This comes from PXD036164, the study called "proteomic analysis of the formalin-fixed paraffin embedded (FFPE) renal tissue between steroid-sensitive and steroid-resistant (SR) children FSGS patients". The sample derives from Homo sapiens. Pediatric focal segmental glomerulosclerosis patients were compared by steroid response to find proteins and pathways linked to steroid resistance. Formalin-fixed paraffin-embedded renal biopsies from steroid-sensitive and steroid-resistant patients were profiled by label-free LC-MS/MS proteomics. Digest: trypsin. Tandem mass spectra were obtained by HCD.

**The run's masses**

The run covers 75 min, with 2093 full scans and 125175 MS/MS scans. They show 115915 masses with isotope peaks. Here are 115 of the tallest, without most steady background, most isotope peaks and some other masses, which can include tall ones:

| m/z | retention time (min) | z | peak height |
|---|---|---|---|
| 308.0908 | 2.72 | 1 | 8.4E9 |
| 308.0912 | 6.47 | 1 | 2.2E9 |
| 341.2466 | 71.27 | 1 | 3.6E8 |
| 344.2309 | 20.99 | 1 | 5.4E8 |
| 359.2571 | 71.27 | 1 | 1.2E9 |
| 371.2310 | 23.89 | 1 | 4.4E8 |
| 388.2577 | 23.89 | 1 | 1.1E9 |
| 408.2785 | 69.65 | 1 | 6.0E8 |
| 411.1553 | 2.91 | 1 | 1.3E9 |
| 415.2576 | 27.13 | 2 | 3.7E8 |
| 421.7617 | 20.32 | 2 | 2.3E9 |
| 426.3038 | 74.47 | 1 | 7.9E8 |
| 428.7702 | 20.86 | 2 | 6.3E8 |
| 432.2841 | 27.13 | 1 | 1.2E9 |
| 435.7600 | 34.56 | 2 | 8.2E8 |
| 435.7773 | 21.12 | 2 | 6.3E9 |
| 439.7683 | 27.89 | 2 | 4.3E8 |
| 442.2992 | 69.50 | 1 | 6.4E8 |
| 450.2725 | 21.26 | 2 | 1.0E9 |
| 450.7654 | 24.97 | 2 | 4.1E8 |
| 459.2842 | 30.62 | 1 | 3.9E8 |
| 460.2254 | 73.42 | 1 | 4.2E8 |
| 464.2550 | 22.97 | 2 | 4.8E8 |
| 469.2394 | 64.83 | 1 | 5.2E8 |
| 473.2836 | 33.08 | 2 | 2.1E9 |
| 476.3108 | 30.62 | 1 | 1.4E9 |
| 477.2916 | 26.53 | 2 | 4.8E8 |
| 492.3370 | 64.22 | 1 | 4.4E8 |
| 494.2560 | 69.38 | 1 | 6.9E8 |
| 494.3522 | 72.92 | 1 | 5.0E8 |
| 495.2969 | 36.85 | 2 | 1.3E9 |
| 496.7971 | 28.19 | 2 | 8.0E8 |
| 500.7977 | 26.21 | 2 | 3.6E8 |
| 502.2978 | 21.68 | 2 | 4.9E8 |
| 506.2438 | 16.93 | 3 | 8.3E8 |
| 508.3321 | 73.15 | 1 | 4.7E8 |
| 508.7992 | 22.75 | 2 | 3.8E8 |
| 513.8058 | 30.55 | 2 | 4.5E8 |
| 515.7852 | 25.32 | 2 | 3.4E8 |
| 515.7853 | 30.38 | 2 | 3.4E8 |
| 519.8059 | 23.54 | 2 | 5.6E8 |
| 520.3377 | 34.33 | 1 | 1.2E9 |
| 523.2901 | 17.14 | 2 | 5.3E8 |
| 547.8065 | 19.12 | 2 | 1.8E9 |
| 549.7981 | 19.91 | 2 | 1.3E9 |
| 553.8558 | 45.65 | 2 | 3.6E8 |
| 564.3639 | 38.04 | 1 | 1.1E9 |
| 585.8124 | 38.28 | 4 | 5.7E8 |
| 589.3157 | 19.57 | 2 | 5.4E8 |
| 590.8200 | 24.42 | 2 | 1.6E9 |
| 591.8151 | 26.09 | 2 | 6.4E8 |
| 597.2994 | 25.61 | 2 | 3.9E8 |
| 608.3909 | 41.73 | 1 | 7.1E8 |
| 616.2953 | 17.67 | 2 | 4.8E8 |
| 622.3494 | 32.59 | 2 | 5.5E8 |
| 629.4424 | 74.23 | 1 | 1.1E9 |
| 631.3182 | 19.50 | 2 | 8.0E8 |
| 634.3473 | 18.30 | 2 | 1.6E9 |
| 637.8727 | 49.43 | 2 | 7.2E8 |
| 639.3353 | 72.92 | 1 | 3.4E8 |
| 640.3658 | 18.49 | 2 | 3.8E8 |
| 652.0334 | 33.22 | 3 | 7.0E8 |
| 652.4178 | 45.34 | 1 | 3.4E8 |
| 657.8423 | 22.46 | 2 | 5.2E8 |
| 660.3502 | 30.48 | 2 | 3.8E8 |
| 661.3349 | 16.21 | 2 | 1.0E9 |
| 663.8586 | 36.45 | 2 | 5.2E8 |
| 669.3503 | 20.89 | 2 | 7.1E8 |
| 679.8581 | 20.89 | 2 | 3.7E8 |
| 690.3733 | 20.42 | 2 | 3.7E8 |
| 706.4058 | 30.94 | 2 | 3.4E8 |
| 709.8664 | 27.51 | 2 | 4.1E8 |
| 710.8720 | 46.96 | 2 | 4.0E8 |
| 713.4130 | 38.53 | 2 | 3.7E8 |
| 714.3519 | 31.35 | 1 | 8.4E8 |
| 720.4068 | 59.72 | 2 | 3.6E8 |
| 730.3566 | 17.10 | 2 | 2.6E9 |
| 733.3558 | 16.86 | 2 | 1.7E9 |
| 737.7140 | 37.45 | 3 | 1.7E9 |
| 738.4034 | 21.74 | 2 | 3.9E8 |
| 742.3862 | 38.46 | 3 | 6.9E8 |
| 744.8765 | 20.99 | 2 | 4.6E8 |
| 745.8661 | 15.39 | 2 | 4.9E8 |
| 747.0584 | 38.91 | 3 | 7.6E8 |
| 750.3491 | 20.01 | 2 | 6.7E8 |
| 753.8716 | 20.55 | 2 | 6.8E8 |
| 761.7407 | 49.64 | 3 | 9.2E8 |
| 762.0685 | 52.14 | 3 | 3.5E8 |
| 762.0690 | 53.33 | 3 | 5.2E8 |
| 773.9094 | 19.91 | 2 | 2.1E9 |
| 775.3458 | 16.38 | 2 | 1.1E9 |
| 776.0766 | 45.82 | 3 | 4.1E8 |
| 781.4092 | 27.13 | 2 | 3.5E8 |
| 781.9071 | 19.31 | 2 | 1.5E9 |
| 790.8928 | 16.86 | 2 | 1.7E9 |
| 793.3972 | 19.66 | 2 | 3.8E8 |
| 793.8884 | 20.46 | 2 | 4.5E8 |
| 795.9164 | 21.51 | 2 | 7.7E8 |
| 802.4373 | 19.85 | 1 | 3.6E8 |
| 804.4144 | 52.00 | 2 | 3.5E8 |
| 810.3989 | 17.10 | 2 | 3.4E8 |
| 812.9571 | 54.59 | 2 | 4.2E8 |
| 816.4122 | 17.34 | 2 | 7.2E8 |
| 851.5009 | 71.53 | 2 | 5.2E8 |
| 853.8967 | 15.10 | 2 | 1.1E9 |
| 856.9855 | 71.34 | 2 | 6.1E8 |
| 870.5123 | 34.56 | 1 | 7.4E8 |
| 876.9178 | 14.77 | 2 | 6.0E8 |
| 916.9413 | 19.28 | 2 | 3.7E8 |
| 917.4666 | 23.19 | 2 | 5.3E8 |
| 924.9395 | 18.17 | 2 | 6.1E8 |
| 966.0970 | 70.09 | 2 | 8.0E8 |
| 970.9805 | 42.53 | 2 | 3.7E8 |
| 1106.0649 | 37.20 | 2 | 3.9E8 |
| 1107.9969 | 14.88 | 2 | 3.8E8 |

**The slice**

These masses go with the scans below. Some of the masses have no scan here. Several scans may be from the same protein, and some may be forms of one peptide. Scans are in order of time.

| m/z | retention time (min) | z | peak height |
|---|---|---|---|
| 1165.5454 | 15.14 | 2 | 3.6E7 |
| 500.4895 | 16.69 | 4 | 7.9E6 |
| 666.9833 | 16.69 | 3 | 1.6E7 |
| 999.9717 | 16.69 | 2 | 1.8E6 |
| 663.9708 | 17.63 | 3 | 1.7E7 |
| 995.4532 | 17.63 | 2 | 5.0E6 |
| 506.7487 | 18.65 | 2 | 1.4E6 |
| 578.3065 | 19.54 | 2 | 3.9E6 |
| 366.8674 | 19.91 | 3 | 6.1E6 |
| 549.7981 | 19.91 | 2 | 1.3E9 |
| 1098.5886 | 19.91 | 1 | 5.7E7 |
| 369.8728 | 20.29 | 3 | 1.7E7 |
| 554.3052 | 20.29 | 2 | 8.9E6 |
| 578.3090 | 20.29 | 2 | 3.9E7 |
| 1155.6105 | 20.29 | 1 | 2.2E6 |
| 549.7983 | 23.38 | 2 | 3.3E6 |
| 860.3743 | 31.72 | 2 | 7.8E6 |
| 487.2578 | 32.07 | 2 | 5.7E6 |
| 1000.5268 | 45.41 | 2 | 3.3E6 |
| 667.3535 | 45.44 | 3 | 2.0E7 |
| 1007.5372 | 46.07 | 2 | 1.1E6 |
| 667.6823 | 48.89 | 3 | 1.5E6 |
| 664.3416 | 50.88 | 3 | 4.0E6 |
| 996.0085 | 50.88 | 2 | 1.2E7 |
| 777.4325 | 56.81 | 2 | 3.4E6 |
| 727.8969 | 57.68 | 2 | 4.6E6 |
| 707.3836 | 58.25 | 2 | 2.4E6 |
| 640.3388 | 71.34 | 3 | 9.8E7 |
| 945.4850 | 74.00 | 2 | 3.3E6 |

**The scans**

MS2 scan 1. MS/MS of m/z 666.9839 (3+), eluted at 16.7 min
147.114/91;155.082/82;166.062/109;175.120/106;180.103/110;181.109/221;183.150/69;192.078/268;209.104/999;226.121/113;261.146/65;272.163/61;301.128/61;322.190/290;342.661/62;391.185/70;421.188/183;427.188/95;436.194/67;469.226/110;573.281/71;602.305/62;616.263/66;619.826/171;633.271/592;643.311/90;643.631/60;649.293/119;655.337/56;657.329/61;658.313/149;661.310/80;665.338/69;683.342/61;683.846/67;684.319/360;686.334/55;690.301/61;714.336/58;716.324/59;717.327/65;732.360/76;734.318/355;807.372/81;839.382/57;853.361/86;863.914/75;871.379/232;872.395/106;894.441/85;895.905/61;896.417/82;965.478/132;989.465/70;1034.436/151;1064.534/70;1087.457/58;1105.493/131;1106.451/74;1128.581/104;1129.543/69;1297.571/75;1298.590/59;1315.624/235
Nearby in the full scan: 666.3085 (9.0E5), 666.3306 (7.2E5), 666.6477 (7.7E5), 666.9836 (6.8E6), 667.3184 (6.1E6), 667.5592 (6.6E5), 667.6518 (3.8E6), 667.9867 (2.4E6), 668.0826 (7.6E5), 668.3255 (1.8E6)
Peak assignments:
y1+ +K 147.11
y3+ +C[Carbamidomethyl]N 421.19
y5+ +PD 633.27
y6+ +T 734.32
y7+ +H 871.38
y7++ 436.19
y8+ +Y 1034.44
y9+ +A 1105.49
y11+ +PL 1315.62
y11++ 658.31
y14++ +M[Oxidation]SQ 839.38
y15++ +L 895.91
b2+ +AH 209.10
b3+ +L 322.19
b4+ +M[Oxidation] 469.23
b6+ +SQ 684.32
b6++ 342.66
b7++ +P 391.19
b8+ +L 894.44
b9+ +A 965.48
b12++ +YHT 683.85
b13++ +P 732.36
y7-H2O+ 853.36
y7-H2O++ 427.19
y9-H2O+ 1087.46
y11-NH3+ 1298.59
y15-CH4SO++ 863.91
a2+ 181.11
parent-NH3+++ 661.31
internal QP 226.12
Rank 1: AHLM[Oxidation]SQPLAYHTPDC[Carbamidomethyl]NK [secure]
Protein: Betaine--homocysteine S-methyltransferase 1 (BHMT, Q93088)

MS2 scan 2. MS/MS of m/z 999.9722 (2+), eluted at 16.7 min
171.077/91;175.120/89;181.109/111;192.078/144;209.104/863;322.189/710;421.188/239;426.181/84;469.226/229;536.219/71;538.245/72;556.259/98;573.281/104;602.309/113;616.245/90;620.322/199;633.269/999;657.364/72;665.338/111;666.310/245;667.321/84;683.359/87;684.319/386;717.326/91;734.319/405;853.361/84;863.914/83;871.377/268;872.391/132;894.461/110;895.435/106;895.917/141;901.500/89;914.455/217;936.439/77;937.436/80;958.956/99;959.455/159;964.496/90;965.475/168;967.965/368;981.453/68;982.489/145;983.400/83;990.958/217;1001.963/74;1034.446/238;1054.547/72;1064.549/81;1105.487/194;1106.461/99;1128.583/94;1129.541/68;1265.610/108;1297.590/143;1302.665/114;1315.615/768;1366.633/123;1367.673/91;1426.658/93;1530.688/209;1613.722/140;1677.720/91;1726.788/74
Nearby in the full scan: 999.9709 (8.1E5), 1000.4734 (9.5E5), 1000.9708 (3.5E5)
The same neutral mass as scan 1, at another charge and at about the same time. Shared peaks include scan 1's y3+, y5+, y6+, y7+, y8+, y9+, y11+ and y15++.
Peak assignments:
y3+ +C[Carbamidomethyl]NK 421.19
y4+ +D 536.22
y5+ +P 633.27
y6+ +T 734.32
y7+ +H 871.38
y8+ +Y 1034.45
y9+ +A 1105.49
y11+ +PL 1315.62
y13+ +SQ 1530.69
y14+ +M[Oxidation] 1677.72
y15++ +L 895.92
b2+ +AH 209.10
b3+ +L 322.19
b4+ +M[Oxidation] 469.23
b5+ +S 556.26
b6+ +Q 684.32
b8+ +PL 894.46
b11+ +AYH 1265.61
y5-NH3+ 616.25
y7-H2O+ 853.36
y11-H2O+ 1297.59
y12-NH3+ 1426.66
y15-CH4SO++ 863.91
b5-H2O+ 538.25
b6-CH4SO+ 620.32
b6-H2O+ 666.31
b9-CH4SO+ 901.50
b12-CH4SO+ 1302.67
a2+ 181.11
parent-CH4SO++ 967.97
parent-H2O++ 990.96
internal PLAYHT 683.36
Rank 1: AHLM[Oxidation]SQPLAYHTPDC[Carbamidomethyl]NK [secure]
Protein: Betaine--homocysteine S-methyltransferase 1 (BHMT, Q93088)

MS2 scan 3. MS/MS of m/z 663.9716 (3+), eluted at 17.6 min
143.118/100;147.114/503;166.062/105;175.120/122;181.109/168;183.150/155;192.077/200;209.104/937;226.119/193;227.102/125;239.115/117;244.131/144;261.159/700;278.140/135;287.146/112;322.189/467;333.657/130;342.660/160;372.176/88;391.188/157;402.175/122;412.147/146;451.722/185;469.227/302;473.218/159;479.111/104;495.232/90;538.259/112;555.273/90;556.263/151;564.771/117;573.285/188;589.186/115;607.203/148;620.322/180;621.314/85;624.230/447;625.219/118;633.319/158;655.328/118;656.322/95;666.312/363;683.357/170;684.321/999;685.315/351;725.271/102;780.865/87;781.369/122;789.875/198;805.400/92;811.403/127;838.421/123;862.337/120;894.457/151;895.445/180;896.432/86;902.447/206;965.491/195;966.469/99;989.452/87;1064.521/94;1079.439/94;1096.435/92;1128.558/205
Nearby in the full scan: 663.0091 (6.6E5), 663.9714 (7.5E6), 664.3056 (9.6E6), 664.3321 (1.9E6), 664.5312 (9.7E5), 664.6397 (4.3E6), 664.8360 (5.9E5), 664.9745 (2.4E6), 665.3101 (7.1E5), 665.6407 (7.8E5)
Against scan 2, this peptide measures about 9.04 Da lighter. Shared peaks include scan 2's b2+, b3+, b4+, b5+, b6+ and b8+. Moved by the same mass: that scan's y3+ to 412.15, y5+ to 624.23, y6+ to 725.27, y7+ to 862.34, y9+ to 1096.44.
Peak assignments:
y1+ +K 147.11
y2+ +N 261.16
y3+ +C[Trioxidation] 412.15
y5+ +PD 624.23
y6+ +T 725.27
y7+ +H 862.34
y9+ +AY 1096.44
b2+ +AH 209.10
b3+ +L 322.19
b4+ +M[Oxidation] 469.23
b5+ +S 556.26
b6+ +Q 684.32
b6++ 342.66
b7+ +P 781.37
b7++ 391.19
b8+ +L 894.46
b9+ +A 965.49
b10+ +Y 1128.56
b10++ 564.77
b11++ +H 633.32
b14++ +TPD 789.88
y2-NH3+ 244.13
y5-NH3+ 607.20
b6-CH4SO+ 620.32
b6-H2O+ 666.31
b6-H2O++ 333.66
b14-H2O++ 780.87
a2+ 181.11
a6+ 656.32
internal QP 226.12
internal HT 239.12
internal YHT 402.18
internal AYHT 473.22
internal PLAYHT 683.36
Rank 1: AHLM[Oxidation]SQPLAYHTPDC[Trioxidation]NK [probable]
Protein: Betaine--homocysteine S-methyltransferase 1 (BHMT, Q93088)

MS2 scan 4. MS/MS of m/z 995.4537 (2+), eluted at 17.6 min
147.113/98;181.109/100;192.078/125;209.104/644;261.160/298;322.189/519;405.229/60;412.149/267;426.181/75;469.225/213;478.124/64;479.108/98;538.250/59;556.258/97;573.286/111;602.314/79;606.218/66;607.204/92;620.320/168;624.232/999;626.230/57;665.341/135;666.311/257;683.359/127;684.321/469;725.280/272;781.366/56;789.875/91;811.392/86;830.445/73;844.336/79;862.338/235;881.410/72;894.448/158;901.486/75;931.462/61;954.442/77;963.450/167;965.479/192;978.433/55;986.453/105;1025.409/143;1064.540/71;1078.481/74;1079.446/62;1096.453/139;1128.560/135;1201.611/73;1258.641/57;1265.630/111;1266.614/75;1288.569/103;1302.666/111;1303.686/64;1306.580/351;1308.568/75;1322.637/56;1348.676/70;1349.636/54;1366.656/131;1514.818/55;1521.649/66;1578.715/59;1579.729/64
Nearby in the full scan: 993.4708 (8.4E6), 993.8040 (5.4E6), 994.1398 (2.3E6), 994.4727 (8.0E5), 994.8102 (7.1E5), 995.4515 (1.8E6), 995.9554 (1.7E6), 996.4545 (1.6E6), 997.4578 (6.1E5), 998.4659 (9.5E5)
The same neutral mass as scan 3, in a different charge state and at about the same time. Recurring here: that scan's b14++, y1+, y2+, y3+, y5+, y6+, y7+ and y9+.
Peak assignments:
y1+ +K 147.11
y2+ +N 261.16
y3+ +C[Trioxidation] 412.15
y5+ +PD 624.23
y6+ +T 725.28
y7+ +H 862.34
y8+ +Y 1025.41
y9+ +A 1096.45
y11+ +PL 1306.58
y13+ +SQ 1521.65
b2+ +AH 209.10
b3+ +L 322.19
b4+ +M[Oxidation] 469.23
b5+ +S 556.26
b6+ +Q 684.32
b7+ +P 781.37
b8+ +L 894.45
b9+ +A 965.48
b10+ +Y 1128.56
b11+ +H 1265.63
b12+ +T 1366.66
b14+ +PD 1578.72
b14++ 789.88
y5-H2O+ 606.22
y5-NH3+ 607.20
y7-H2O+ 844.34
y11-H2O+ 1288.57
b4-CH4SO+ 405.23
b5-H2O+ 538.25
b6-CH4SO+ 620.32
b6-H2O+ 666.31
b11-CH4SO+ 1201.61
b12-CH4SO+ 1302.67
b12-NH3+ 1349.64
a2+ 181.11
parent-CH4SO++ 963.45
parent-H2O++ 986.45
internal PDC[Trioxidation]N 478.12
b14+ M+1 1579.73
Rank 1: AHLM[Oxidation]SQPLAYHTPDC[Trioxidation]NK [probable]
Protein: Betaine--homocysteine S-methyltransferase 1 (BHMT, Q93088)

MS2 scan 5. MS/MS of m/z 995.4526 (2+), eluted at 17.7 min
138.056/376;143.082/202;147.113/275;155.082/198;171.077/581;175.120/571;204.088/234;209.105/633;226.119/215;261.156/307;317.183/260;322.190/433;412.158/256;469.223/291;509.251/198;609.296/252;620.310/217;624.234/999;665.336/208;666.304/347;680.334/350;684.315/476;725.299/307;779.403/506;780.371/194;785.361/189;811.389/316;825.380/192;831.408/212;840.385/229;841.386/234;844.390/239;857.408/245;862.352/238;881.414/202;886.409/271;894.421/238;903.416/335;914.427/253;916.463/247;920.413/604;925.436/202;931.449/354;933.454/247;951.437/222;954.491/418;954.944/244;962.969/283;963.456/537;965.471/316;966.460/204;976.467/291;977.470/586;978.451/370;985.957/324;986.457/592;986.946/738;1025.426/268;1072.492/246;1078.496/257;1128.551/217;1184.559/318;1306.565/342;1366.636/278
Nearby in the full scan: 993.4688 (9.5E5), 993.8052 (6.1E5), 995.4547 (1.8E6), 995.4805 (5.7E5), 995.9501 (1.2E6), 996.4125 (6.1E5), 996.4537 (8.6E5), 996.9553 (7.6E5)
The same precursor as scan 4 and at about the same time. The peaks in common include that scan's b9+, b10+, b12+, y1+, y2+, y5+, y7+ and y11+.
Peak assignments:
y1+ +K 147.11
y2+ +N 261.16
y5+ +PDC[Trioxidation] 624.23
y7+ +HT 862.35
y11+ 1306.57
b2+ +AH 209.11
b3+ +L 322.19
b4+ +M[Oxidation] 469.22
b6+ +SQ 684.32
b9+ +PLA 965.47
b10+ +Y 1128.55
b12+ +HT 1366.64
b6-H2O+ 666.30
parent-H2O++ 986.46
parent-NH3++ 986.95
Rank 1: AHLM[Oxidation]SQPLAYHTPDC[Trioxidation]NK [favoured]
Protein: Betaine--homocysteine S-methyltransferase 1 (BHMT, Q93088), if the peptide is right

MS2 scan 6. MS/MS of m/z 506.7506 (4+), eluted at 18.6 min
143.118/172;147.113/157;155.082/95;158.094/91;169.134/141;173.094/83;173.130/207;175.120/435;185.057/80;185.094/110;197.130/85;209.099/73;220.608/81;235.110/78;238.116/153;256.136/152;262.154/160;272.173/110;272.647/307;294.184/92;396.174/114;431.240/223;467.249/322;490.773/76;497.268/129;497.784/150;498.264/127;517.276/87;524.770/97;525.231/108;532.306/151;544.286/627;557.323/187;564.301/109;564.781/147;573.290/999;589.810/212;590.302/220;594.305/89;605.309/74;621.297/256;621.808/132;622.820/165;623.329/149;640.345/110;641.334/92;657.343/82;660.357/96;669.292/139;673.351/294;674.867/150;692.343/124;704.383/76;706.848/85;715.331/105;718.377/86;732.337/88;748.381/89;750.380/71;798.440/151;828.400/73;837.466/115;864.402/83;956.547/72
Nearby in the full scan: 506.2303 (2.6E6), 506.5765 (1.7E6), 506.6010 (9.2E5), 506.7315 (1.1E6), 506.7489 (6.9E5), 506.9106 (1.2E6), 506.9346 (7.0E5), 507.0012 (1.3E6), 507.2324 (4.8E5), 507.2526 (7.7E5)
Peak assignments:
y1+ +R 175.12
y4+ +PWV 557.32
y7++ +H[Carbamidomethyl]TK 490.77
y8++ +M[Oxidation] 564.30
y9++ +D 621.81
y11++ +GL 706.85
y12++ +S 750.38
b5+ 525.23
y1-NH3+ 158.09
y9-CH4SO++ 589.81
y11-CH4SO++ 674.87
y12-CH4SO++ 718.38
Rank 1: HGSWGSGLDM[Oxidation]H[Carbamidomethyl]TKPWVR [outside chance]
Protein: Betaine--homocysteine S-methyltransferase 1 (BHMT, Q93088), if the peptide is right

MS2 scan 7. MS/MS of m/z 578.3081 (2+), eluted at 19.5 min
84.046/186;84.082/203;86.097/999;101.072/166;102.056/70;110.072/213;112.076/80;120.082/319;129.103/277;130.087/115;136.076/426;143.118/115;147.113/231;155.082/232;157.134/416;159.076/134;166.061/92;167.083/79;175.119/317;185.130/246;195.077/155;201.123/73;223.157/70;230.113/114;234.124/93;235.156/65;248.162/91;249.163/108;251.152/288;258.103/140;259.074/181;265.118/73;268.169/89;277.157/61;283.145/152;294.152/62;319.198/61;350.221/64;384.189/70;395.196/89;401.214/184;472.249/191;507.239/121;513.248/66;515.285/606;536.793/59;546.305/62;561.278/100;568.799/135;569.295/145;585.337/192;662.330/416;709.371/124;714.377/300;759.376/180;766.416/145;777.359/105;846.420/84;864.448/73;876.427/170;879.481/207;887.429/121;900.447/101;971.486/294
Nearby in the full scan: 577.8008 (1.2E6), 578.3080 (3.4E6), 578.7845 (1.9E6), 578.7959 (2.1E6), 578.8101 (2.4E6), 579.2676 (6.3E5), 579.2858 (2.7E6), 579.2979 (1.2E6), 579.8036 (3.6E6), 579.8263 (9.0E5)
Peak assignments:
y1+ +R 175.12
y3+ +PE 401.21
y4+ +A 472.25
y5+ +L 585.34
y6+ +E 714.38
y7+ +E[Carbamidomethyl] 900.45
y8+ +A 971.49
b2+ +AI 185.13
y3-NH3+ 384.19
a2+ 157.13
parent-H2O++ 569.30
immonium E-H2O 84.05
immonium L/I 86.10
immonium E 102.06
Rank 1: AIAE[Carbamidomethyl]ELAPER [probable]
Protein: Betaine--homocysteine S-methyltransferase 1 (BHMT, Q93088) (or a close relative)

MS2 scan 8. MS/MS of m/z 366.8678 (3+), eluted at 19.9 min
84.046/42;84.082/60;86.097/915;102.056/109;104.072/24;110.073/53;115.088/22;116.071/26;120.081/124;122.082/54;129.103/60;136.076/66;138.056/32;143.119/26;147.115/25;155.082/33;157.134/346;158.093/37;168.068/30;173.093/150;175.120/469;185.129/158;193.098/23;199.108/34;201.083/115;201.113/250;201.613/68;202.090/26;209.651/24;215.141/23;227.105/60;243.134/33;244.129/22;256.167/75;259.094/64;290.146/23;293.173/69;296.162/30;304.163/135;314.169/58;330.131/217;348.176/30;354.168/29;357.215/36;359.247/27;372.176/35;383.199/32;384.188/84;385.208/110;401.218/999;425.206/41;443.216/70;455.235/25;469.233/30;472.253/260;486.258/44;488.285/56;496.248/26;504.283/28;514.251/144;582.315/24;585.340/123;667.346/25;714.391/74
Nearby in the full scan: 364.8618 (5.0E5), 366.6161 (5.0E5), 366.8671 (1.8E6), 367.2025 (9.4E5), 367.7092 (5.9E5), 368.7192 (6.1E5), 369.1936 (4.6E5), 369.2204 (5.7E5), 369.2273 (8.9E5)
Relative to scan 7, the neutral mass is about 57.02 Da lighter. Shared peaks include scan 7's b2+, y1+, y3+, y4+, y5+ and y6+.
Peak assignments:
y1+ +R 175.12
y2+ +E 304.16
y3+ +P 401.22
y3++ 201.11
y4+ +A 472.25
y5+ +L 585.34
y5++ 293.17
y6+ +E 714.39
b2+ +AI 185.13
b3+ +A 256.17
b4+ +E 385.21
b5+ +E 514.25
y1-NH3+ 158.09
y3-H2O+ 383.20
y3-NH3+ 384.19
y4-NH3+ 455.24
b5-H2O+ 496.25
a2+ 157.13
a4+ 357.22
a5+ 486.26
internal PE-CO 199.11
internal EL-CO 215.14
internal PE 227.11
internal EL 243.13
internal EE 259.09
internal AEE 330.13
internal EEL-H2O 354.17
internal EEL 372.18
internal IAEE 443.22
immonium E-H2O 84.05
immonium L/I 86.10
immonium E 102.06
y3++ M+1 201.61
Rank 1: AIAEELAPER [secure]
Protein: Betaine--homocysteine S-methyltransferase 1 (BHMT, Q93088) (or a close relative)

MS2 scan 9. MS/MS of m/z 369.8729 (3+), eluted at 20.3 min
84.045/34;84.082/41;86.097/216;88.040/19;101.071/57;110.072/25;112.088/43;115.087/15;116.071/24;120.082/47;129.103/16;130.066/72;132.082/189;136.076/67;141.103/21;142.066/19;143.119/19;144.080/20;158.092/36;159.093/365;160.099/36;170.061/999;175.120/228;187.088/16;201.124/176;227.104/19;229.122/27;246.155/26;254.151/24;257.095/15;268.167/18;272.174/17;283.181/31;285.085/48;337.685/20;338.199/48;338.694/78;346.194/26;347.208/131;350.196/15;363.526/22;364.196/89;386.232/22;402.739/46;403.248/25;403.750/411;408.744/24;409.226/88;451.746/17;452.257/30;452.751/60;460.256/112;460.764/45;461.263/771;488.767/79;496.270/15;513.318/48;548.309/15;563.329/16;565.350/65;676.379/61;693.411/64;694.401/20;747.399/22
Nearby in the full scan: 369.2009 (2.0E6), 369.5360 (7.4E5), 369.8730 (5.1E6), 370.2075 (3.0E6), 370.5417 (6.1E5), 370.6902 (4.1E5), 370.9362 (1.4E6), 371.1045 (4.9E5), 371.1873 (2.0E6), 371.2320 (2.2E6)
Peak assignments:
y1+ +R 175.12
y2+ +A 246.16
y3+ +Y 409.23
y4+ +K[Dimethyl] 565.35
y4++ 283.18
y5+ +Q 693.41
y5++ 347.21
y6++ +I 403.75
y7++ +D 461.26
b5++ 350.20
y1-NH3+ 158.09
y5-NH3+ 676.38
y5-NH3++ 338.69
y7-H2O++ 452.26
y7-NH3++ 452.75
parent-NH3+++ 364.20
immonium Q-NH3 84.05
immonium L/I 86.10
immonium D 88.04
immonium Q 101.07
immonium R-NH3 112.09
immonium Y 136.08
immonium W 159.09
Rank 1: WDIQK[Dimethyl]YAR [probable]
Protein: Betaine--homocysteine S-methyltransferase 1 (BHMT, Q93088) (or a close relative)

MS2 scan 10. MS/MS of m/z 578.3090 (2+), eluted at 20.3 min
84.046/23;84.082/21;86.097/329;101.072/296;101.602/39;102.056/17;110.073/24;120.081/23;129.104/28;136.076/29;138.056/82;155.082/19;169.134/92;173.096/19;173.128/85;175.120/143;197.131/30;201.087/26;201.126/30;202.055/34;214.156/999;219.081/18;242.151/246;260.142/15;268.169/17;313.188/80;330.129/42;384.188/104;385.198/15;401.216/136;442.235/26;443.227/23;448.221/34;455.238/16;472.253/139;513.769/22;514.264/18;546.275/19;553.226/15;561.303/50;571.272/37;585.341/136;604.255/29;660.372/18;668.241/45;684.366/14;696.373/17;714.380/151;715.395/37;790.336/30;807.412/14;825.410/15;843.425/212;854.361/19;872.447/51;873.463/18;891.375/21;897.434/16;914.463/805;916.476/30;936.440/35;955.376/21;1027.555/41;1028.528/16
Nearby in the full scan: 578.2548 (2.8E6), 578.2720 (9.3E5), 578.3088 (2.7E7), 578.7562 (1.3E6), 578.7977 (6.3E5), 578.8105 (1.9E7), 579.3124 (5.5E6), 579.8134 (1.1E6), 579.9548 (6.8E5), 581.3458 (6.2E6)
The same precursor as scan 7. A modification may sit on another residue here, which would move the fragments between the two sites. Shared peaks include scan 7's y1+, y3+, y4+, y5+ and y6+.
Peak assignments:
y1+ +R 175.12
y3+ +PE 401.22
y4+ +A 472.25
y5+ +L 585.34
y6+ +E 714.38
y7+ +E 843.43
y8+ +A 914.46
y9+ +I 1027.56
b2+ +[Carbamidomethyl]-AI 242.15
b3+ +A 313.19
b4+ +E 442.24
b5+ +E 571.27
b6+ +L 684.37
y3-NH3+ 384.19
y6-H2O+ 696.37
y7-H2O+ 825.41
y8-NH3+ 897.43
a1+ 101.07
a2+ 214.16
internal AE 201.09
internal AEE 330.13
immonium E-H2O 84.05
immonium L/I 86.10
immonium E 102.06
Rank 1: [Carbamidomethyl]-AIAEELAPER [probable]
Protein: Betaine--homocysteine S-methyltransferase 1 (BHMT, Q93088) (or a close relative)

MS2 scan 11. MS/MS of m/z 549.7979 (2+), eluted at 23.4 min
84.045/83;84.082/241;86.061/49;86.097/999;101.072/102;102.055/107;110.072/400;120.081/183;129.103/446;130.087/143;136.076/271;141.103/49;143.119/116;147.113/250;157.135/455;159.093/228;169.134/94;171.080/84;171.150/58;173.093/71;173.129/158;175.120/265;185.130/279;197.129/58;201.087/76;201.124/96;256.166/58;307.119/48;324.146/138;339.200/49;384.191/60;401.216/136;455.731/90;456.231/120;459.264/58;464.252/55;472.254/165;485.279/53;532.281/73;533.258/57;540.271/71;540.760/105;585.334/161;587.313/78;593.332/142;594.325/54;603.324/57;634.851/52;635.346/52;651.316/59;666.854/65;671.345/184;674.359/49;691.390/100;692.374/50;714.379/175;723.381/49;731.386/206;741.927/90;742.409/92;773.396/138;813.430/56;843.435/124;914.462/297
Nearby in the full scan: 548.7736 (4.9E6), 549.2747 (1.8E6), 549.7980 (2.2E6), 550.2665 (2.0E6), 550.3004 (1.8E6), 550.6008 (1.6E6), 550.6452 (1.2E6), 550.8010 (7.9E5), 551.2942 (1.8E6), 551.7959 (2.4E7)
The same neutral mass as scan 8, at another charge, but 3 min later. The peaks in common include that scan's b2+, b3+, y1+, y3+, y4+, y5+ and y6+.
Peak assignments:
y1+ +R 175.12
y3+ +PE 401.22
y4+ +A 472.25
y5+ +L 585.33
y6+ +E 714.38
y8+ +AE 914.46
b2+ +AI 185.13
b3+ +A 256.17
y3-NH3+ 384.19
a2+ 157.14
immonium E-H2O 84.05
immonium L/I 86.10
immonium E 102.06
Rank 1: AIAEELAPER [secure]
Protein: Betaine--homocysteine S-methyltransferase 1 (BHMT, Q93088) (or a close relative)

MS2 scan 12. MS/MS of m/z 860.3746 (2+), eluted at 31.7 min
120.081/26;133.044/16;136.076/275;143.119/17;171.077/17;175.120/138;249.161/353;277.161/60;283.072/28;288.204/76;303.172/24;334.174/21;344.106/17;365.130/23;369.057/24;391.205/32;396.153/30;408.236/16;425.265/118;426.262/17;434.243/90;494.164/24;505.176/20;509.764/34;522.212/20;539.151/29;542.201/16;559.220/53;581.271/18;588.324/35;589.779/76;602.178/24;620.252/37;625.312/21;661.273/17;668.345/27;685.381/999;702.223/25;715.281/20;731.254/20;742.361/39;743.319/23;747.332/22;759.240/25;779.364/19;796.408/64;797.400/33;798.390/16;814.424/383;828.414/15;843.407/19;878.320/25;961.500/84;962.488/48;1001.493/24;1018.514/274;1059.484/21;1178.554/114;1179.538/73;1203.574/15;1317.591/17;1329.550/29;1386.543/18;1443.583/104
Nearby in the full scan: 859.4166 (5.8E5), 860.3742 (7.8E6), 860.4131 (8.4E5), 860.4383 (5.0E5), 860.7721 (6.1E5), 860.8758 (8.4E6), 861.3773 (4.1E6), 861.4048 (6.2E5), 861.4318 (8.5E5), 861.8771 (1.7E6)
Peak assignments:
y1+ +R 175.12
y2+ +I 288.20
y3+ +H 425.27
y4+ +Y 588.32
y5+ +P 685.38
y6+ +E 814.42
y7+ +F 961.50
y8+ +G 1018.51
y8++ 509.76
y9+ +C[Carbamidomethyl] 1178.55
y9++ 589.78
y10+ +C[Trioxidation] 1329.55
y11+ +G 1386.54
y12+ +G 1443.58
b3+ +YIG 334.17
b4+ +G 391.21
b5+ +C[Trioxidation] 542.20
b6+ +C[Carbamidomethyl] 702.22
b7+ +G 759.24
y3-NH3+ 408.24
y5-NH3+ 668.35
y6-H2O+ 796.41
y6-NH3+ 797.40
y8-NH3+ 1001.49
y9-NH3++ 581.27
a2+ 249.16
a7+ 731.25
internal C[Carbamidomethyl]GF 365.13
internal GC[Trioxidation]C[Carbamidomethyl] 369.06
immonium F 120.08
immonium C(cam) 133.04
immonium Y 136.08
Rank 1: YIGGC[Trioxidation]C[Carbamidomethyl]GFEPYHIR [probable]
Protein: Betaine--homocysteine S-methyltransferase 1 (BHMT, Q93088) (or a close relative)

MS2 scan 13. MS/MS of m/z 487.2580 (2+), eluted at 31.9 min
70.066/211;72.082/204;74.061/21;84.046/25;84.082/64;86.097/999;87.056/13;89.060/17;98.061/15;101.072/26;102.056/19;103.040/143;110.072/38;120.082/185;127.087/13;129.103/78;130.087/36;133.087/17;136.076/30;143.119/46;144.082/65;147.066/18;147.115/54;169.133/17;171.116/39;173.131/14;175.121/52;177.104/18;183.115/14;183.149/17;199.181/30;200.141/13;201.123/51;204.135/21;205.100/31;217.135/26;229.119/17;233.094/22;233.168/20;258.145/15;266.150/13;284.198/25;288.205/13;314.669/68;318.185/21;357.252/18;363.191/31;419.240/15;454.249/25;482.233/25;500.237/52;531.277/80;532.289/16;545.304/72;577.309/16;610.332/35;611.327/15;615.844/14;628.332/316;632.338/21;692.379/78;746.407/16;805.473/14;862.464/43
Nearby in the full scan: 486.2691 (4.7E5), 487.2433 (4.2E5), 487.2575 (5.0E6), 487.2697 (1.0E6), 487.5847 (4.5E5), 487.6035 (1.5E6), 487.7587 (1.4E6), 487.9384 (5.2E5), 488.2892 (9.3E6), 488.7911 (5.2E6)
Peak assignments:
y1+ +K 147.12
y3+ +SE 363.19
y5+ +PA 531.28
y6+ +P 628.33
y6++ 314.67
b2+ +[Formyl]-GF 233.09
b6+ 611.33
y1-H2O+ 129.10
y1-NH3+ 130.09
y2-H2O+ 258.15
y6-H2O+ 610.33
a2+ 205.10
a3+ 318.19
internal PPA 266.15
immonium P 70.07
immonium E-H2O 84.05
immonium K-NH3 84.08
immonium L/I 86.10
immonium E 102.06
immonium F 120.08
Rank 1: [Formyl]-GFLPPASEK [probable]
Protein: Betaine--homocysteine S-methyltransferase 1 (BHMT, Q93088) (or a close relative)

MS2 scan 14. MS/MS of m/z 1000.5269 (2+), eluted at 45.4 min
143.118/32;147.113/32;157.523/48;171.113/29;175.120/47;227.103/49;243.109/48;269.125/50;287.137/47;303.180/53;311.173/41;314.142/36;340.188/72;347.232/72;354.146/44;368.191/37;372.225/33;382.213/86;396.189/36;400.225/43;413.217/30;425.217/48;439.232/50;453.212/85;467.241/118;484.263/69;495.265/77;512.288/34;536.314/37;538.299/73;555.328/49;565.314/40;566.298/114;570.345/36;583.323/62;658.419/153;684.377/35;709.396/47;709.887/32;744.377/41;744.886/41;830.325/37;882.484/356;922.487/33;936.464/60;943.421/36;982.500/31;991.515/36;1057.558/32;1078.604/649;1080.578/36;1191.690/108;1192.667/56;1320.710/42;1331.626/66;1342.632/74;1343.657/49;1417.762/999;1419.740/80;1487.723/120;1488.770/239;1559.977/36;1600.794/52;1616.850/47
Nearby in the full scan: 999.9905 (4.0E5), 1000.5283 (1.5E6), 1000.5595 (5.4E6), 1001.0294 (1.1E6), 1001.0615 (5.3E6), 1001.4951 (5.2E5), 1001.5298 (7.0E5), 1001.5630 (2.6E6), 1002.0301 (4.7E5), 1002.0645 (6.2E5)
Peak assignments:
y1+ +K 147.11
y3+ +SL 347.23
y6+ +PTI 658.42
y9+ +HFD 1057.56
y11+ +NC[Carbamidomethyl] 1331.63
y13+ +GV 1487.72
y13++ 744.38
y14+ +I 1600.79
b4+ 287.14
b5+ +I 400.23
b13+ 1342.63
b4-H2O+ 269.13
b5-H2O+ 382.21
a5+ 372.23
parent-H2O++ 991.52
Rank 1: AGASIIGVNC[Carbamidomethyl]HFDPTISLK [probable]
Protein: Betaine--homocysteine S-methyltransferase 1 (BHMT, Q93088)
Probable second peptide in the scan: GIVNGAAPELPVPTGGPAVGAR/2 at m/z 1000.56, with b2+ 171.11, y1+ 175.12, y3+ 303.18, b6+ 512.29, b7+ 583.32, y10+ 882.48, y12+ 1078.60, y13+ 1191.69

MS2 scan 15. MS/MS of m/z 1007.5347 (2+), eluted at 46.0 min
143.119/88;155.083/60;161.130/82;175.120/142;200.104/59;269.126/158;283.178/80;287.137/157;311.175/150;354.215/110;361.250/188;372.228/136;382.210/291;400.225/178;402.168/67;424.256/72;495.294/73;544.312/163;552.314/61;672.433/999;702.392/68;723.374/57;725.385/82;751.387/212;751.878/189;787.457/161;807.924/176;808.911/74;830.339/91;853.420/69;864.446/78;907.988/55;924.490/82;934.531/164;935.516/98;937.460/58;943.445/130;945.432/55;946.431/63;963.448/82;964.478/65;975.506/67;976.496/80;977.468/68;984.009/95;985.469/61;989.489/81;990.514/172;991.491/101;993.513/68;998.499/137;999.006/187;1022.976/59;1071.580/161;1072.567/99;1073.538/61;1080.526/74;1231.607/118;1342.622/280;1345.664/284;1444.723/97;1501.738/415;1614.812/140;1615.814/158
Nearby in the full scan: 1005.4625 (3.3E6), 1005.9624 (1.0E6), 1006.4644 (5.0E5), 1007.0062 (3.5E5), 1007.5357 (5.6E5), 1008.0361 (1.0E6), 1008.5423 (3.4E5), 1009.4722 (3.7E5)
Peak assignments: -
Rank 1: no peptide assigned

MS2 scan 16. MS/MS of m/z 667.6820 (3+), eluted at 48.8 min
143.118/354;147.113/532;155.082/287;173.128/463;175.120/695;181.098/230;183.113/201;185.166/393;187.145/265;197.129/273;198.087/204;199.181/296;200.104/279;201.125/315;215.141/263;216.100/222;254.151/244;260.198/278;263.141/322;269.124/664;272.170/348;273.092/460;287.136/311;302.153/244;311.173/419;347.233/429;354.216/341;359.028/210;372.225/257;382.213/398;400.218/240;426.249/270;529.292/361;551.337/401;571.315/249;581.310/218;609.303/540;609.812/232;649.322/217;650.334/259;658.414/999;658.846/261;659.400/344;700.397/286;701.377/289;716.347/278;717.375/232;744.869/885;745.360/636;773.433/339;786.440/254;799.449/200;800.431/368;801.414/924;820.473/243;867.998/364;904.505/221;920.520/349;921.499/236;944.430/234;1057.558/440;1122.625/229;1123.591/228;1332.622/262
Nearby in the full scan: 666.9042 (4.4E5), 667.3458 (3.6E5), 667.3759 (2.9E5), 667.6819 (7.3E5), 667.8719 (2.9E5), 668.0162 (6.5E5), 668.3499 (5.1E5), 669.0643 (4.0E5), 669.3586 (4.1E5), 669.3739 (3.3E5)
Compared with scan 14, the neutral mass is about 0.98 Da heavier. Shared peaks include that scan's b4+, b5+, y1+, y3+, y6+ and y9+. Shifted by that mass, divided by the ion's charge: that scan's y11+ to 1332.62, y13++ to 744.87.
Peak assignments:
y1+ +K 147.11
y2+ +L 260.20
y3+ +S 347.23
y6+ +PTI 658.41
y7+ +D 773.43
y8+ +F 920.52
y9+ +H 1057.56
y9++ 529.29
y10++ +C[Carbamidomethyl] 609.30
y11+ +N[Deamidated] 1332.62
y12++ +V 716.35
y13++ +G 744.87
y14++ +I 801.41
b3+ +AGA 200.10
b4+ +S 287.14
b5+ +I 400.22
b4-H2O+ 269.12
b5-H2O+ 382.21
a5+ 372.23
internal GAS-H2O 198.09
internal GAS 216.10
Rank 1: AGASIIGVN[Deamidated]C[Carbamidomethyl]HFDPTISLK [secure]
Protein: Betaine--homocysteine S-methyltransferase 1 (BHMT, Q93088)

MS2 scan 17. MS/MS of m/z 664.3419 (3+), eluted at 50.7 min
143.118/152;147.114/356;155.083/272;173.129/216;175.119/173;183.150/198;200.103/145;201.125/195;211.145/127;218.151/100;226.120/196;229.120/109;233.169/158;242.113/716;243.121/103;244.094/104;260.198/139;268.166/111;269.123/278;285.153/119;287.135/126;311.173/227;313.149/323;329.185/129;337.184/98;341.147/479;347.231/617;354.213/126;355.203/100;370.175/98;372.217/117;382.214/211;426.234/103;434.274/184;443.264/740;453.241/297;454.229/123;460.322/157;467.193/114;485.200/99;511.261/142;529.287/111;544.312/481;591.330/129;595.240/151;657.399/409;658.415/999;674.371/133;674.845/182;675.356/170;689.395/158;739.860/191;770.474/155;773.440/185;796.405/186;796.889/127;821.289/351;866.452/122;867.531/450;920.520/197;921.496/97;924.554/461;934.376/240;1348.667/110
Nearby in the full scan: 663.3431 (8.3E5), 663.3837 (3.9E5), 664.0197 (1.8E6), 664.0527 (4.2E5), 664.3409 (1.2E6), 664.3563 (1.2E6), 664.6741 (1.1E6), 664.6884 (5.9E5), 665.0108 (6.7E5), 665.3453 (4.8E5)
Relative to scan 14, this peptide measures about 9.04 Da lighter. Shared peaks include that scan's b4+, y1+, y3+ and y6+. Moved by the same mass, divided by the ion's charge: scan 14's y13++ to 739.86.
Peak assignments:
y1+ +K 147.11
y2+ +L 260.20
y3+ +S 347.23
y4+ +I 460.32
y6+ +PT 658.42
y7+ +D 773.44
y8+ +F 920.52
y9++ +H 529.29
y13++ 739.86
y14++ +I 796.41
b3+ +AGA 200.10
b4+ +S 287.14
b4-H2O+ 269.12
b5-H2O+ 382.21
internal GASI 329.19
Rank 1: AGASIIGVNC[Trioxidation]HFDPTISLK [probable]
Protein: Betaine--homocysteine S-methyltransferase 1 (BHMT, Q93088)

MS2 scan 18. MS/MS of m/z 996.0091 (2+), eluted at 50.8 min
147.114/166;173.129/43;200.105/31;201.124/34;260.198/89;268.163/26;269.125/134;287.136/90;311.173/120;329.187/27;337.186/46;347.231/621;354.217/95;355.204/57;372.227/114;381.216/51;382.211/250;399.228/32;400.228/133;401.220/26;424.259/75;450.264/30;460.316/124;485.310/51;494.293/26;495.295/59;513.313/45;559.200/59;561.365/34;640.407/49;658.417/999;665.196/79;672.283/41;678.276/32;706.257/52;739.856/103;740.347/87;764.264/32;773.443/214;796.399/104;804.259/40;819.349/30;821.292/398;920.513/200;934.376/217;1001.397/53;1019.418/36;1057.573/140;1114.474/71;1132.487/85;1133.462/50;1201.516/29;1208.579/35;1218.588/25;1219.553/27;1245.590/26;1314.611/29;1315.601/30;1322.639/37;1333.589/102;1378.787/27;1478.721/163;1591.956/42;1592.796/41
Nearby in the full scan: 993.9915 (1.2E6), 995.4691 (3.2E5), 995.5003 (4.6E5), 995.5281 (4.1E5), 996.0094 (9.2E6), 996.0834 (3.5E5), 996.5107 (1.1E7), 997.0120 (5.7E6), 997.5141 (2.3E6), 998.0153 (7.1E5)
The same neutral mass as scan 17, in a different charge state and at about the same time. Shared peaks include that scan's y2+, y3+, y4+, y6+, y7+, y8+, y13++ and y14++.
Peak assignments:
y1+ +K 147.11
y2+ +L 260.20
y3+ +S 347.23
y4+ +I 460.32
y5+ +T 561.37
y6+ +P 658.42
y7+ +D 773.44
y8+ +F 920.51
y9+ +H 1057.57
y10+ +C[Trioxidation] 1208.58
y13++ +GVN 739.86
y14++ +I 796.40
b3+ +AGA 200.11
b4+ +S 287.14
b13+ 1333.59
y6-H2O+ 640.41
b4-H2O+ 269.13
b5-H2O+ 382.21
b6-H2O+ 495.30
internal SI-CO 173.13
internal SI 201.12
internal PTIS 399.23
Rank 1: AGASIIGVNC[Trioxidation]HFDPTISLK [probable]
Protein: Betaine--homocysteine S-methyltransferase 1 (BHMT, Q93088)

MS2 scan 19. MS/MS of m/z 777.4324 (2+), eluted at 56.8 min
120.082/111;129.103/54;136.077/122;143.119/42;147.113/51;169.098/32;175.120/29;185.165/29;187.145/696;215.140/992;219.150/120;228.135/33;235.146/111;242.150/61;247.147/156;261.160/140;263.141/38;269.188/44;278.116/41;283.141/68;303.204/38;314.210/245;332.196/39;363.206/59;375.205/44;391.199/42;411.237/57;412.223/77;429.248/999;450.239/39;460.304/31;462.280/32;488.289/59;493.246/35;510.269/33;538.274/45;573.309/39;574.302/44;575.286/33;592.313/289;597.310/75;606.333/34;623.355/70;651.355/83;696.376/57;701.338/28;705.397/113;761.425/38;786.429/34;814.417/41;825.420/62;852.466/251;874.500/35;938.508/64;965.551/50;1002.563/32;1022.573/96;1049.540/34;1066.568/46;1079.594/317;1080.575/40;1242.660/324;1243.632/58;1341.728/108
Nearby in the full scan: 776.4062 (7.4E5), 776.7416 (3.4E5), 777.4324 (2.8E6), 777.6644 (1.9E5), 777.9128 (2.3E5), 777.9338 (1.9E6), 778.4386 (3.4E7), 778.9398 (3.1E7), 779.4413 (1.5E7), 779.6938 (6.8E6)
Peak assignments:
y1+ +K 147.11
y2+ +K[Formyl] 303.20
y3+ +M[Oxidation] 450.24
y4+ +F 597.31
y5+ +V 696.38
y6+ +E 825.42
y7+ +L 938.51
y8+ +Q 1066.57
b2+ +VF 247.15
b4+ +LQ 488.29
y1-H2O+ 129.10
y6-CH4SO+ 761.43
y8-CH4SO+ 1002.56
y8-NH3+ 1049.54
a2+ 219.15
immonium F 120.08
Rank 1: VFLQQLEVFM[Oxidation]K[Formyl]K [uncertain]
Protein: Betaine--homocysteine S-methyltransferase 1 (BHMT, Q93088), if the peptide is right

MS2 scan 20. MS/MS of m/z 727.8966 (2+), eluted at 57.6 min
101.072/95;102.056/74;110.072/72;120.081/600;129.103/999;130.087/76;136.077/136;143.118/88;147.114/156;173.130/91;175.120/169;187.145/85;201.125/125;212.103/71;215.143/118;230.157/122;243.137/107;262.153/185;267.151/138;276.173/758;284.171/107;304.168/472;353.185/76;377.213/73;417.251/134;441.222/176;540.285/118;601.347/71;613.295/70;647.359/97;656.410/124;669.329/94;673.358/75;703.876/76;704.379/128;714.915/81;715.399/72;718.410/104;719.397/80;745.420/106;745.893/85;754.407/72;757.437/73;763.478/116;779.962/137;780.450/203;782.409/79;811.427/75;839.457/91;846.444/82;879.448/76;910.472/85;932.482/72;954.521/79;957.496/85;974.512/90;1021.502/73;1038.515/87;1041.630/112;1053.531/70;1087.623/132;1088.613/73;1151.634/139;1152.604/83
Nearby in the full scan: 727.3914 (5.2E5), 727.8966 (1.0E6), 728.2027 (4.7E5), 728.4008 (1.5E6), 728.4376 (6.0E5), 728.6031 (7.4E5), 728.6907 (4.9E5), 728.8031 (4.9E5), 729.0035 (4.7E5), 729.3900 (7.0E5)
Peak assignments:
y1+ +K 147.11
y3+ +FM[Oxidation] 441.22
y4+ +V 540.29
y5+ +E 669.33
y6+ +L 782.41
y7+ +Q 910.47
y8+ +Q 1038.52
y9+ +L 1151.63
b2+ +[Carbamidomethyl]-VF 304.17
b3+ +L 417.25
b5+ +QQ 673.36
y1-NH3+ 130.09
y6-CH4SO+ 718.41
y8-NH3+ 1021.50
y9-CH4SO+ 1087.62
a1+ 129.10
a2+ 276.17
immonium Q 101.07
immonium E 102.06
immonium F 120.08
Rank 1: [Carbamidomethyl]-VFLQQLEVFM[Oxidation]K [favoured]
Protein: Betaine--homocysteine S-methyltransferase 1 (BHMT, Q93088), if the peptide is right

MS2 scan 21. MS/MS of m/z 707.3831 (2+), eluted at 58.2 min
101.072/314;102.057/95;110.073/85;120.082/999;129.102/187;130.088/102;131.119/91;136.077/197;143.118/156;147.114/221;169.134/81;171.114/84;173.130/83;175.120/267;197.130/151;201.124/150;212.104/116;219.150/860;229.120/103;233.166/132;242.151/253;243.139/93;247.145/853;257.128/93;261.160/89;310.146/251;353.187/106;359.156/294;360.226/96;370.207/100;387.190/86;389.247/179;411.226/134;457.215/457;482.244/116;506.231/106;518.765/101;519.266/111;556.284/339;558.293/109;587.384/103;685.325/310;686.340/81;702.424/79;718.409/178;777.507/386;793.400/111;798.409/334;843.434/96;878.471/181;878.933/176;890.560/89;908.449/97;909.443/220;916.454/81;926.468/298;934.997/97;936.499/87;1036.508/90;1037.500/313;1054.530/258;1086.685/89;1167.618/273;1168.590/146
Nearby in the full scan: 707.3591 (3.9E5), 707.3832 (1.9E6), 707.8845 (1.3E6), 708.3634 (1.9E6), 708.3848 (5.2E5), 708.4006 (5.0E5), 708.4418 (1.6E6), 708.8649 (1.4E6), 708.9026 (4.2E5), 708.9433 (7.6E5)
Peak assignments:
y1+ +K 147.11
y2+ +M[Dioxidation] 310.15
y3+ +F 457.22
y4+ +V 556.28
y5+ +E 685.33
y6+ +L 798.41
y7+ +Q 926.47
y8+ +Q 1054.53
y9+ +L 1167.62
b2+ +VF 247.15
b3+ +L 360.23
y1-H2O+ 129.10
y1-NH3+ 130.09
y7-H2O+ 908.45
y7-NH3+ 909.44
y8-H2O+ 1036.51
y8-NH3+ 1037.50
y8-H2O++ 518.77
a2+ 219.15
internal EV-CO 201.12
internal EV 229.12
internal FL-CO 233.17
internal LQ 242.15
internal QQ 257.13
internal FL 261.16
immonium Q 101.07
immonium E 102.06
immonium F 120.08
y8-H2O++ M+1 519.27
Rank 1: VFLQQLEVFM[Dioxidation]K [probable]
Protein: Betaine--homocysteine S-methyltransferase 1 (BHMT, Q93088)

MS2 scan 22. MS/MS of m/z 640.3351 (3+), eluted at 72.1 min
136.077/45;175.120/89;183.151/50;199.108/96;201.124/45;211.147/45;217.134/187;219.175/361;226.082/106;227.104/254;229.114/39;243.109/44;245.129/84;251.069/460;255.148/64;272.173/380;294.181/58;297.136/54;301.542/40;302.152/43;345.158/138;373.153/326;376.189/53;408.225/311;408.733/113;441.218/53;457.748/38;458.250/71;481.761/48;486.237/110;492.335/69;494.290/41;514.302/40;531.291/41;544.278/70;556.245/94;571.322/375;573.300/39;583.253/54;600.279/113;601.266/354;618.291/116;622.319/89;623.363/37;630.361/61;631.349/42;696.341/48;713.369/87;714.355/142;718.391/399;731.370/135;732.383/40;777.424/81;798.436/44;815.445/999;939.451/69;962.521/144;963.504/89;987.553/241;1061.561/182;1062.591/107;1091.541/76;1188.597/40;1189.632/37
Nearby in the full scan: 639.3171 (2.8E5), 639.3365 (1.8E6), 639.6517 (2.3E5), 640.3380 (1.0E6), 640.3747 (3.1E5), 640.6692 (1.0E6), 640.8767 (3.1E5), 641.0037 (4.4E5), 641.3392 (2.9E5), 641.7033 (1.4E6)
Peak assignments:
y1+ +R 175.12
y2+ +P 272.17
y4+ +LE 514.30
y5+ +G 571.32
y6+ +F 718.39
y7+ +P 815.45
y7++ 408.23
y8+ +F 962.52
y8++ 481.76
y10+ +PE 1188.60
b2+ +[Carbamidomethyl]-QG 243.11
b5+ +FID 618.29
b6+ +L 731.37
y2-NH3+ 255.15
b2-NH3+ 226.08
b3-NH3+ 373.15
b4-NH3+ 486.24
b5-H2O+ 600.28
b5-NH3+ 601.27
b6-H2O+ 713.37
b6-NH3+ 714.36
b8-H2O+ 939.45
internal LP-CO 183.15
internal PE-CO 199.11
internal LP 211.15
internal FP-CO 217.13
internal PE 227.10
internal FP 245.13
internal PFG 302.15
internal FID 376.19
internal PFGLE 544.28
Rank 1: [Carbamidomethyl]-QGFIDLPEFPFGLEPR [outside chance]
Protein: Betaine--homocysteine S-methyltransferase 1 (BHMT, Q93088), if the peptide is right

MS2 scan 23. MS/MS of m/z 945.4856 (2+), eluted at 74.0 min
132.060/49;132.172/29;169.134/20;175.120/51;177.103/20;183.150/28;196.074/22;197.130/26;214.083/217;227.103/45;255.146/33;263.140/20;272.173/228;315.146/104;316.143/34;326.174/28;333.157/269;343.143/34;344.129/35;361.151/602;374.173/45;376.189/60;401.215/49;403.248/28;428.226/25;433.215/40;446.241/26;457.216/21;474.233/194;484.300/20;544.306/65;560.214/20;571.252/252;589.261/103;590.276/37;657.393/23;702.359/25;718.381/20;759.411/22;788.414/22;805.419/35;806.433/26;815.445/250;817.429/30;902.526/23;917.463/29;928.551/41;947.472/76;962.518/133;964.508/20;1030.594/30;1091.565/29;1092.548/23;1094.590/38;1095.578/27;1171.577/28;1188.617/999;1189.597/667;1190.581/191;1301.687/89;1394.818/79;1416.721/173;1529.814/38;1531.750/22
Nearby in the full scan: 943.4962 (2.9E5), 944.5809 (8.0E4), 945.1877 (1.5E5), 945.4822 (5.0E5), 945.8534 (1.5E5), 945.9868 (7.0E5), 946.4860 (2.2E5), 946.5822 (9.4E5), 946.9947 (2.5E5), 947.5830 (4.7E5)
Peak assignments:
y1+ +R 175.12
y2+ +P 272.17
y3+ +E 401.22
y6+ +FGL 718.38
y7+ +P 815.45
y8+ +F 962.52
y9+ +E 1091.57
y10+ +P 1188.62
y11+ +L 1301.69
y12+ +D 1416.72
y13+ +I 1529.81
b2+ +[Formyl]-QG 214.08
b3+ +F 361.15
b4+ +I 474.23
b5+ +D 589.26
b6+ +L 702.36
y2-NH3+ 255.15
y10-NH3+ 1171.58
b2-H2O+ 196.07
b3-H2O+ 343.14
b3-NH3+ 344.13
b4-NH3+ 457.22
b5-H2O+ 571.25
a3+ 333.16
a4+ 446.24
internal PE 227.10
internal DLP 326.17
internal PEF 374.17
internal FID 376.19
Rank 1: [Formyl]-QGFIDLPEFPFGLEPR [probable]
Protein: Betaine--homocysteine S-methyltransferase 1 (BHMT, Q93088)

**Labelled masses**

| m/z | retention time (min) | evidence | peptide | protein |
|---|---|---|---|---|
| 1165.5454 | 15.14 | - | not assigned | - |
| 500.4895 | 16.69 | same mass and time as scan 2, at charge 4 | AHLM[Oxidation]SQPLAYHTPDC[Carbamidomethyl]NK | BHMT |
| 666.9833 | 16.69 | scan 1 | AHLM[Oxidation]SQPLAYHTPDC[Carbamidomethyl]NK | BHMT |
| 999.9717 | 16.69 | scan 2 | AHLM[Oxidation]SQPLAYHTPDC[Carbamidomethyl]NK | BHMT |
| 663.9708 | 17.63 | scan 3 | AHLM[Oxidation]SQPLAYHTPDC[Trioxidation]NK | BHMT |
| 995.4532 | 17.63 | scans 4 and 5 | AHLM[Oxidation]SQPLAYHTPDC[Trioxidation]NK | BHMT |
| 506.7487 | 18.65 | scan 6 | HGSWGSGLDM[Oxidation]H[Carbamidomethyl]TKPWVR (only a guess) | BHMT, if the peptide is right |
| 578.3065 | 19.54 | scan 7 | AIAE[Carbamidomethyl]ELAPER | BHMT (or a close relative) |
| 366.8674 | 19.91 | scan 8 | AIAEELAPER | BHMT (or a close relative) |
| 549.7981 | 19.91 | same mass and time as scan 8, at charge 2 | AIAEELAPER | BHMT (or a close relative) |
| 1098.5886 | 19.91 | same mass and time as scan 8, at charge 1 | AIAEELAPER | BHMT (or a close relative) |
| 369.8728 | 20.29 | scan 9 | WDIQK[Dimethyl]YAR | BHMT (or a close relative) |
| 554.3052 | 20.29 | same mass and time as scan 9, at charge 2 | WDIQK[Dimethyl]YAR | BHMT (or a close relative) |
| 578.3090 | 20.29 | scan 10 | [Carbamidomethyl]-AIAEELAPER | BHMT (or a close relative) |
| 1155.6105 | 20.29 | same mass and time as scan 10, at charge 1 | [Carbamidomethyl]-AIAEELAPER | BHMT (or a close relative) |
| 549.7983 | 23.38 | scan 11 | AIAEELAPER | BHMT (or a close relative) |
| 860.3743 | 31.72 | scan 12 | YIGGC[Trioxidation]C[Carbamidomethyl]GFEPYHIR | BHMT (or a close relative) |
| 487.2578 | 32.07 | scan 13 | [Formyl]-GFLPPASEK | BHMT (or a close relative) |
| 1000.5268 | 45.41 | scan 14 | AGASIIGVNC[Carbamidomethyl]HFDPTISLK | BHMT |
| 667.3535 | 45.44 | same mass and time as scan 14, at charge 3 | AGASIIGVNC[Carbamidomethyl]HFDPTISLK | BHMT |
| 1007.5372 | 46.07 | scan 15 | not assigned | - |
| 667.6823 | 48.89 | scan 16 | AGASIIGVN[Deamidated]C[Carbamidomethyl]HFDPTISLK | BHMT |
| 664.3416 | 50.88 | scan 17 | AGASIIGVNC[Trioxidation]HFDPTISLK | BHMT |
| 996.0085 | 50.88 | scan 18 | AGASIIGVNC[Trioxidation]HFDPTISLK | BHMT |
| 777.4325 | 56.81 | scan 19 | VFLQQLEVFM[Oxidation]K[Formyl]K (only a guess) | BHMT, if the peptide is right |
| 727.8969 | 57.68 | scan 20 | [Carbamidomethyl]-VFLQQLEVFM[Oxidation]K (uncertain) | BHMT, if the peptide is right |
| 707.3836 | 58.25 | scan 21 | VFLQQLEVFM[Dioxidation]K | BHMT |
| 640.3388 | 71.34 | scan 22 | [Carbamidomethyl]-QGFIDLPEFPFGLEPR (only a guess) | BHMT, if the peptide is right |
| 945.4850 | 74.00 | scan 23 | [Formyl]-QGFIDLPEFPFGLEPR | BHMT |

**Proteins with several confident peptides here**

- Scans 1, 2, 3, 4, 7, 8, 9, 10, 11, 12, 13, 14, 16, 17, 18, 21 and 23: 8 peptides of Betaine--homocysteine S-methyltransferase 1 (BHMT, Q93088). These scans cover residues 140-150, 208-226, 242-274, 279-286 and 295-327 of its 406 residues. 4 of the peptides could also come from a close relative. Scans 5, 6, 19, 20 and 22 may belong here too.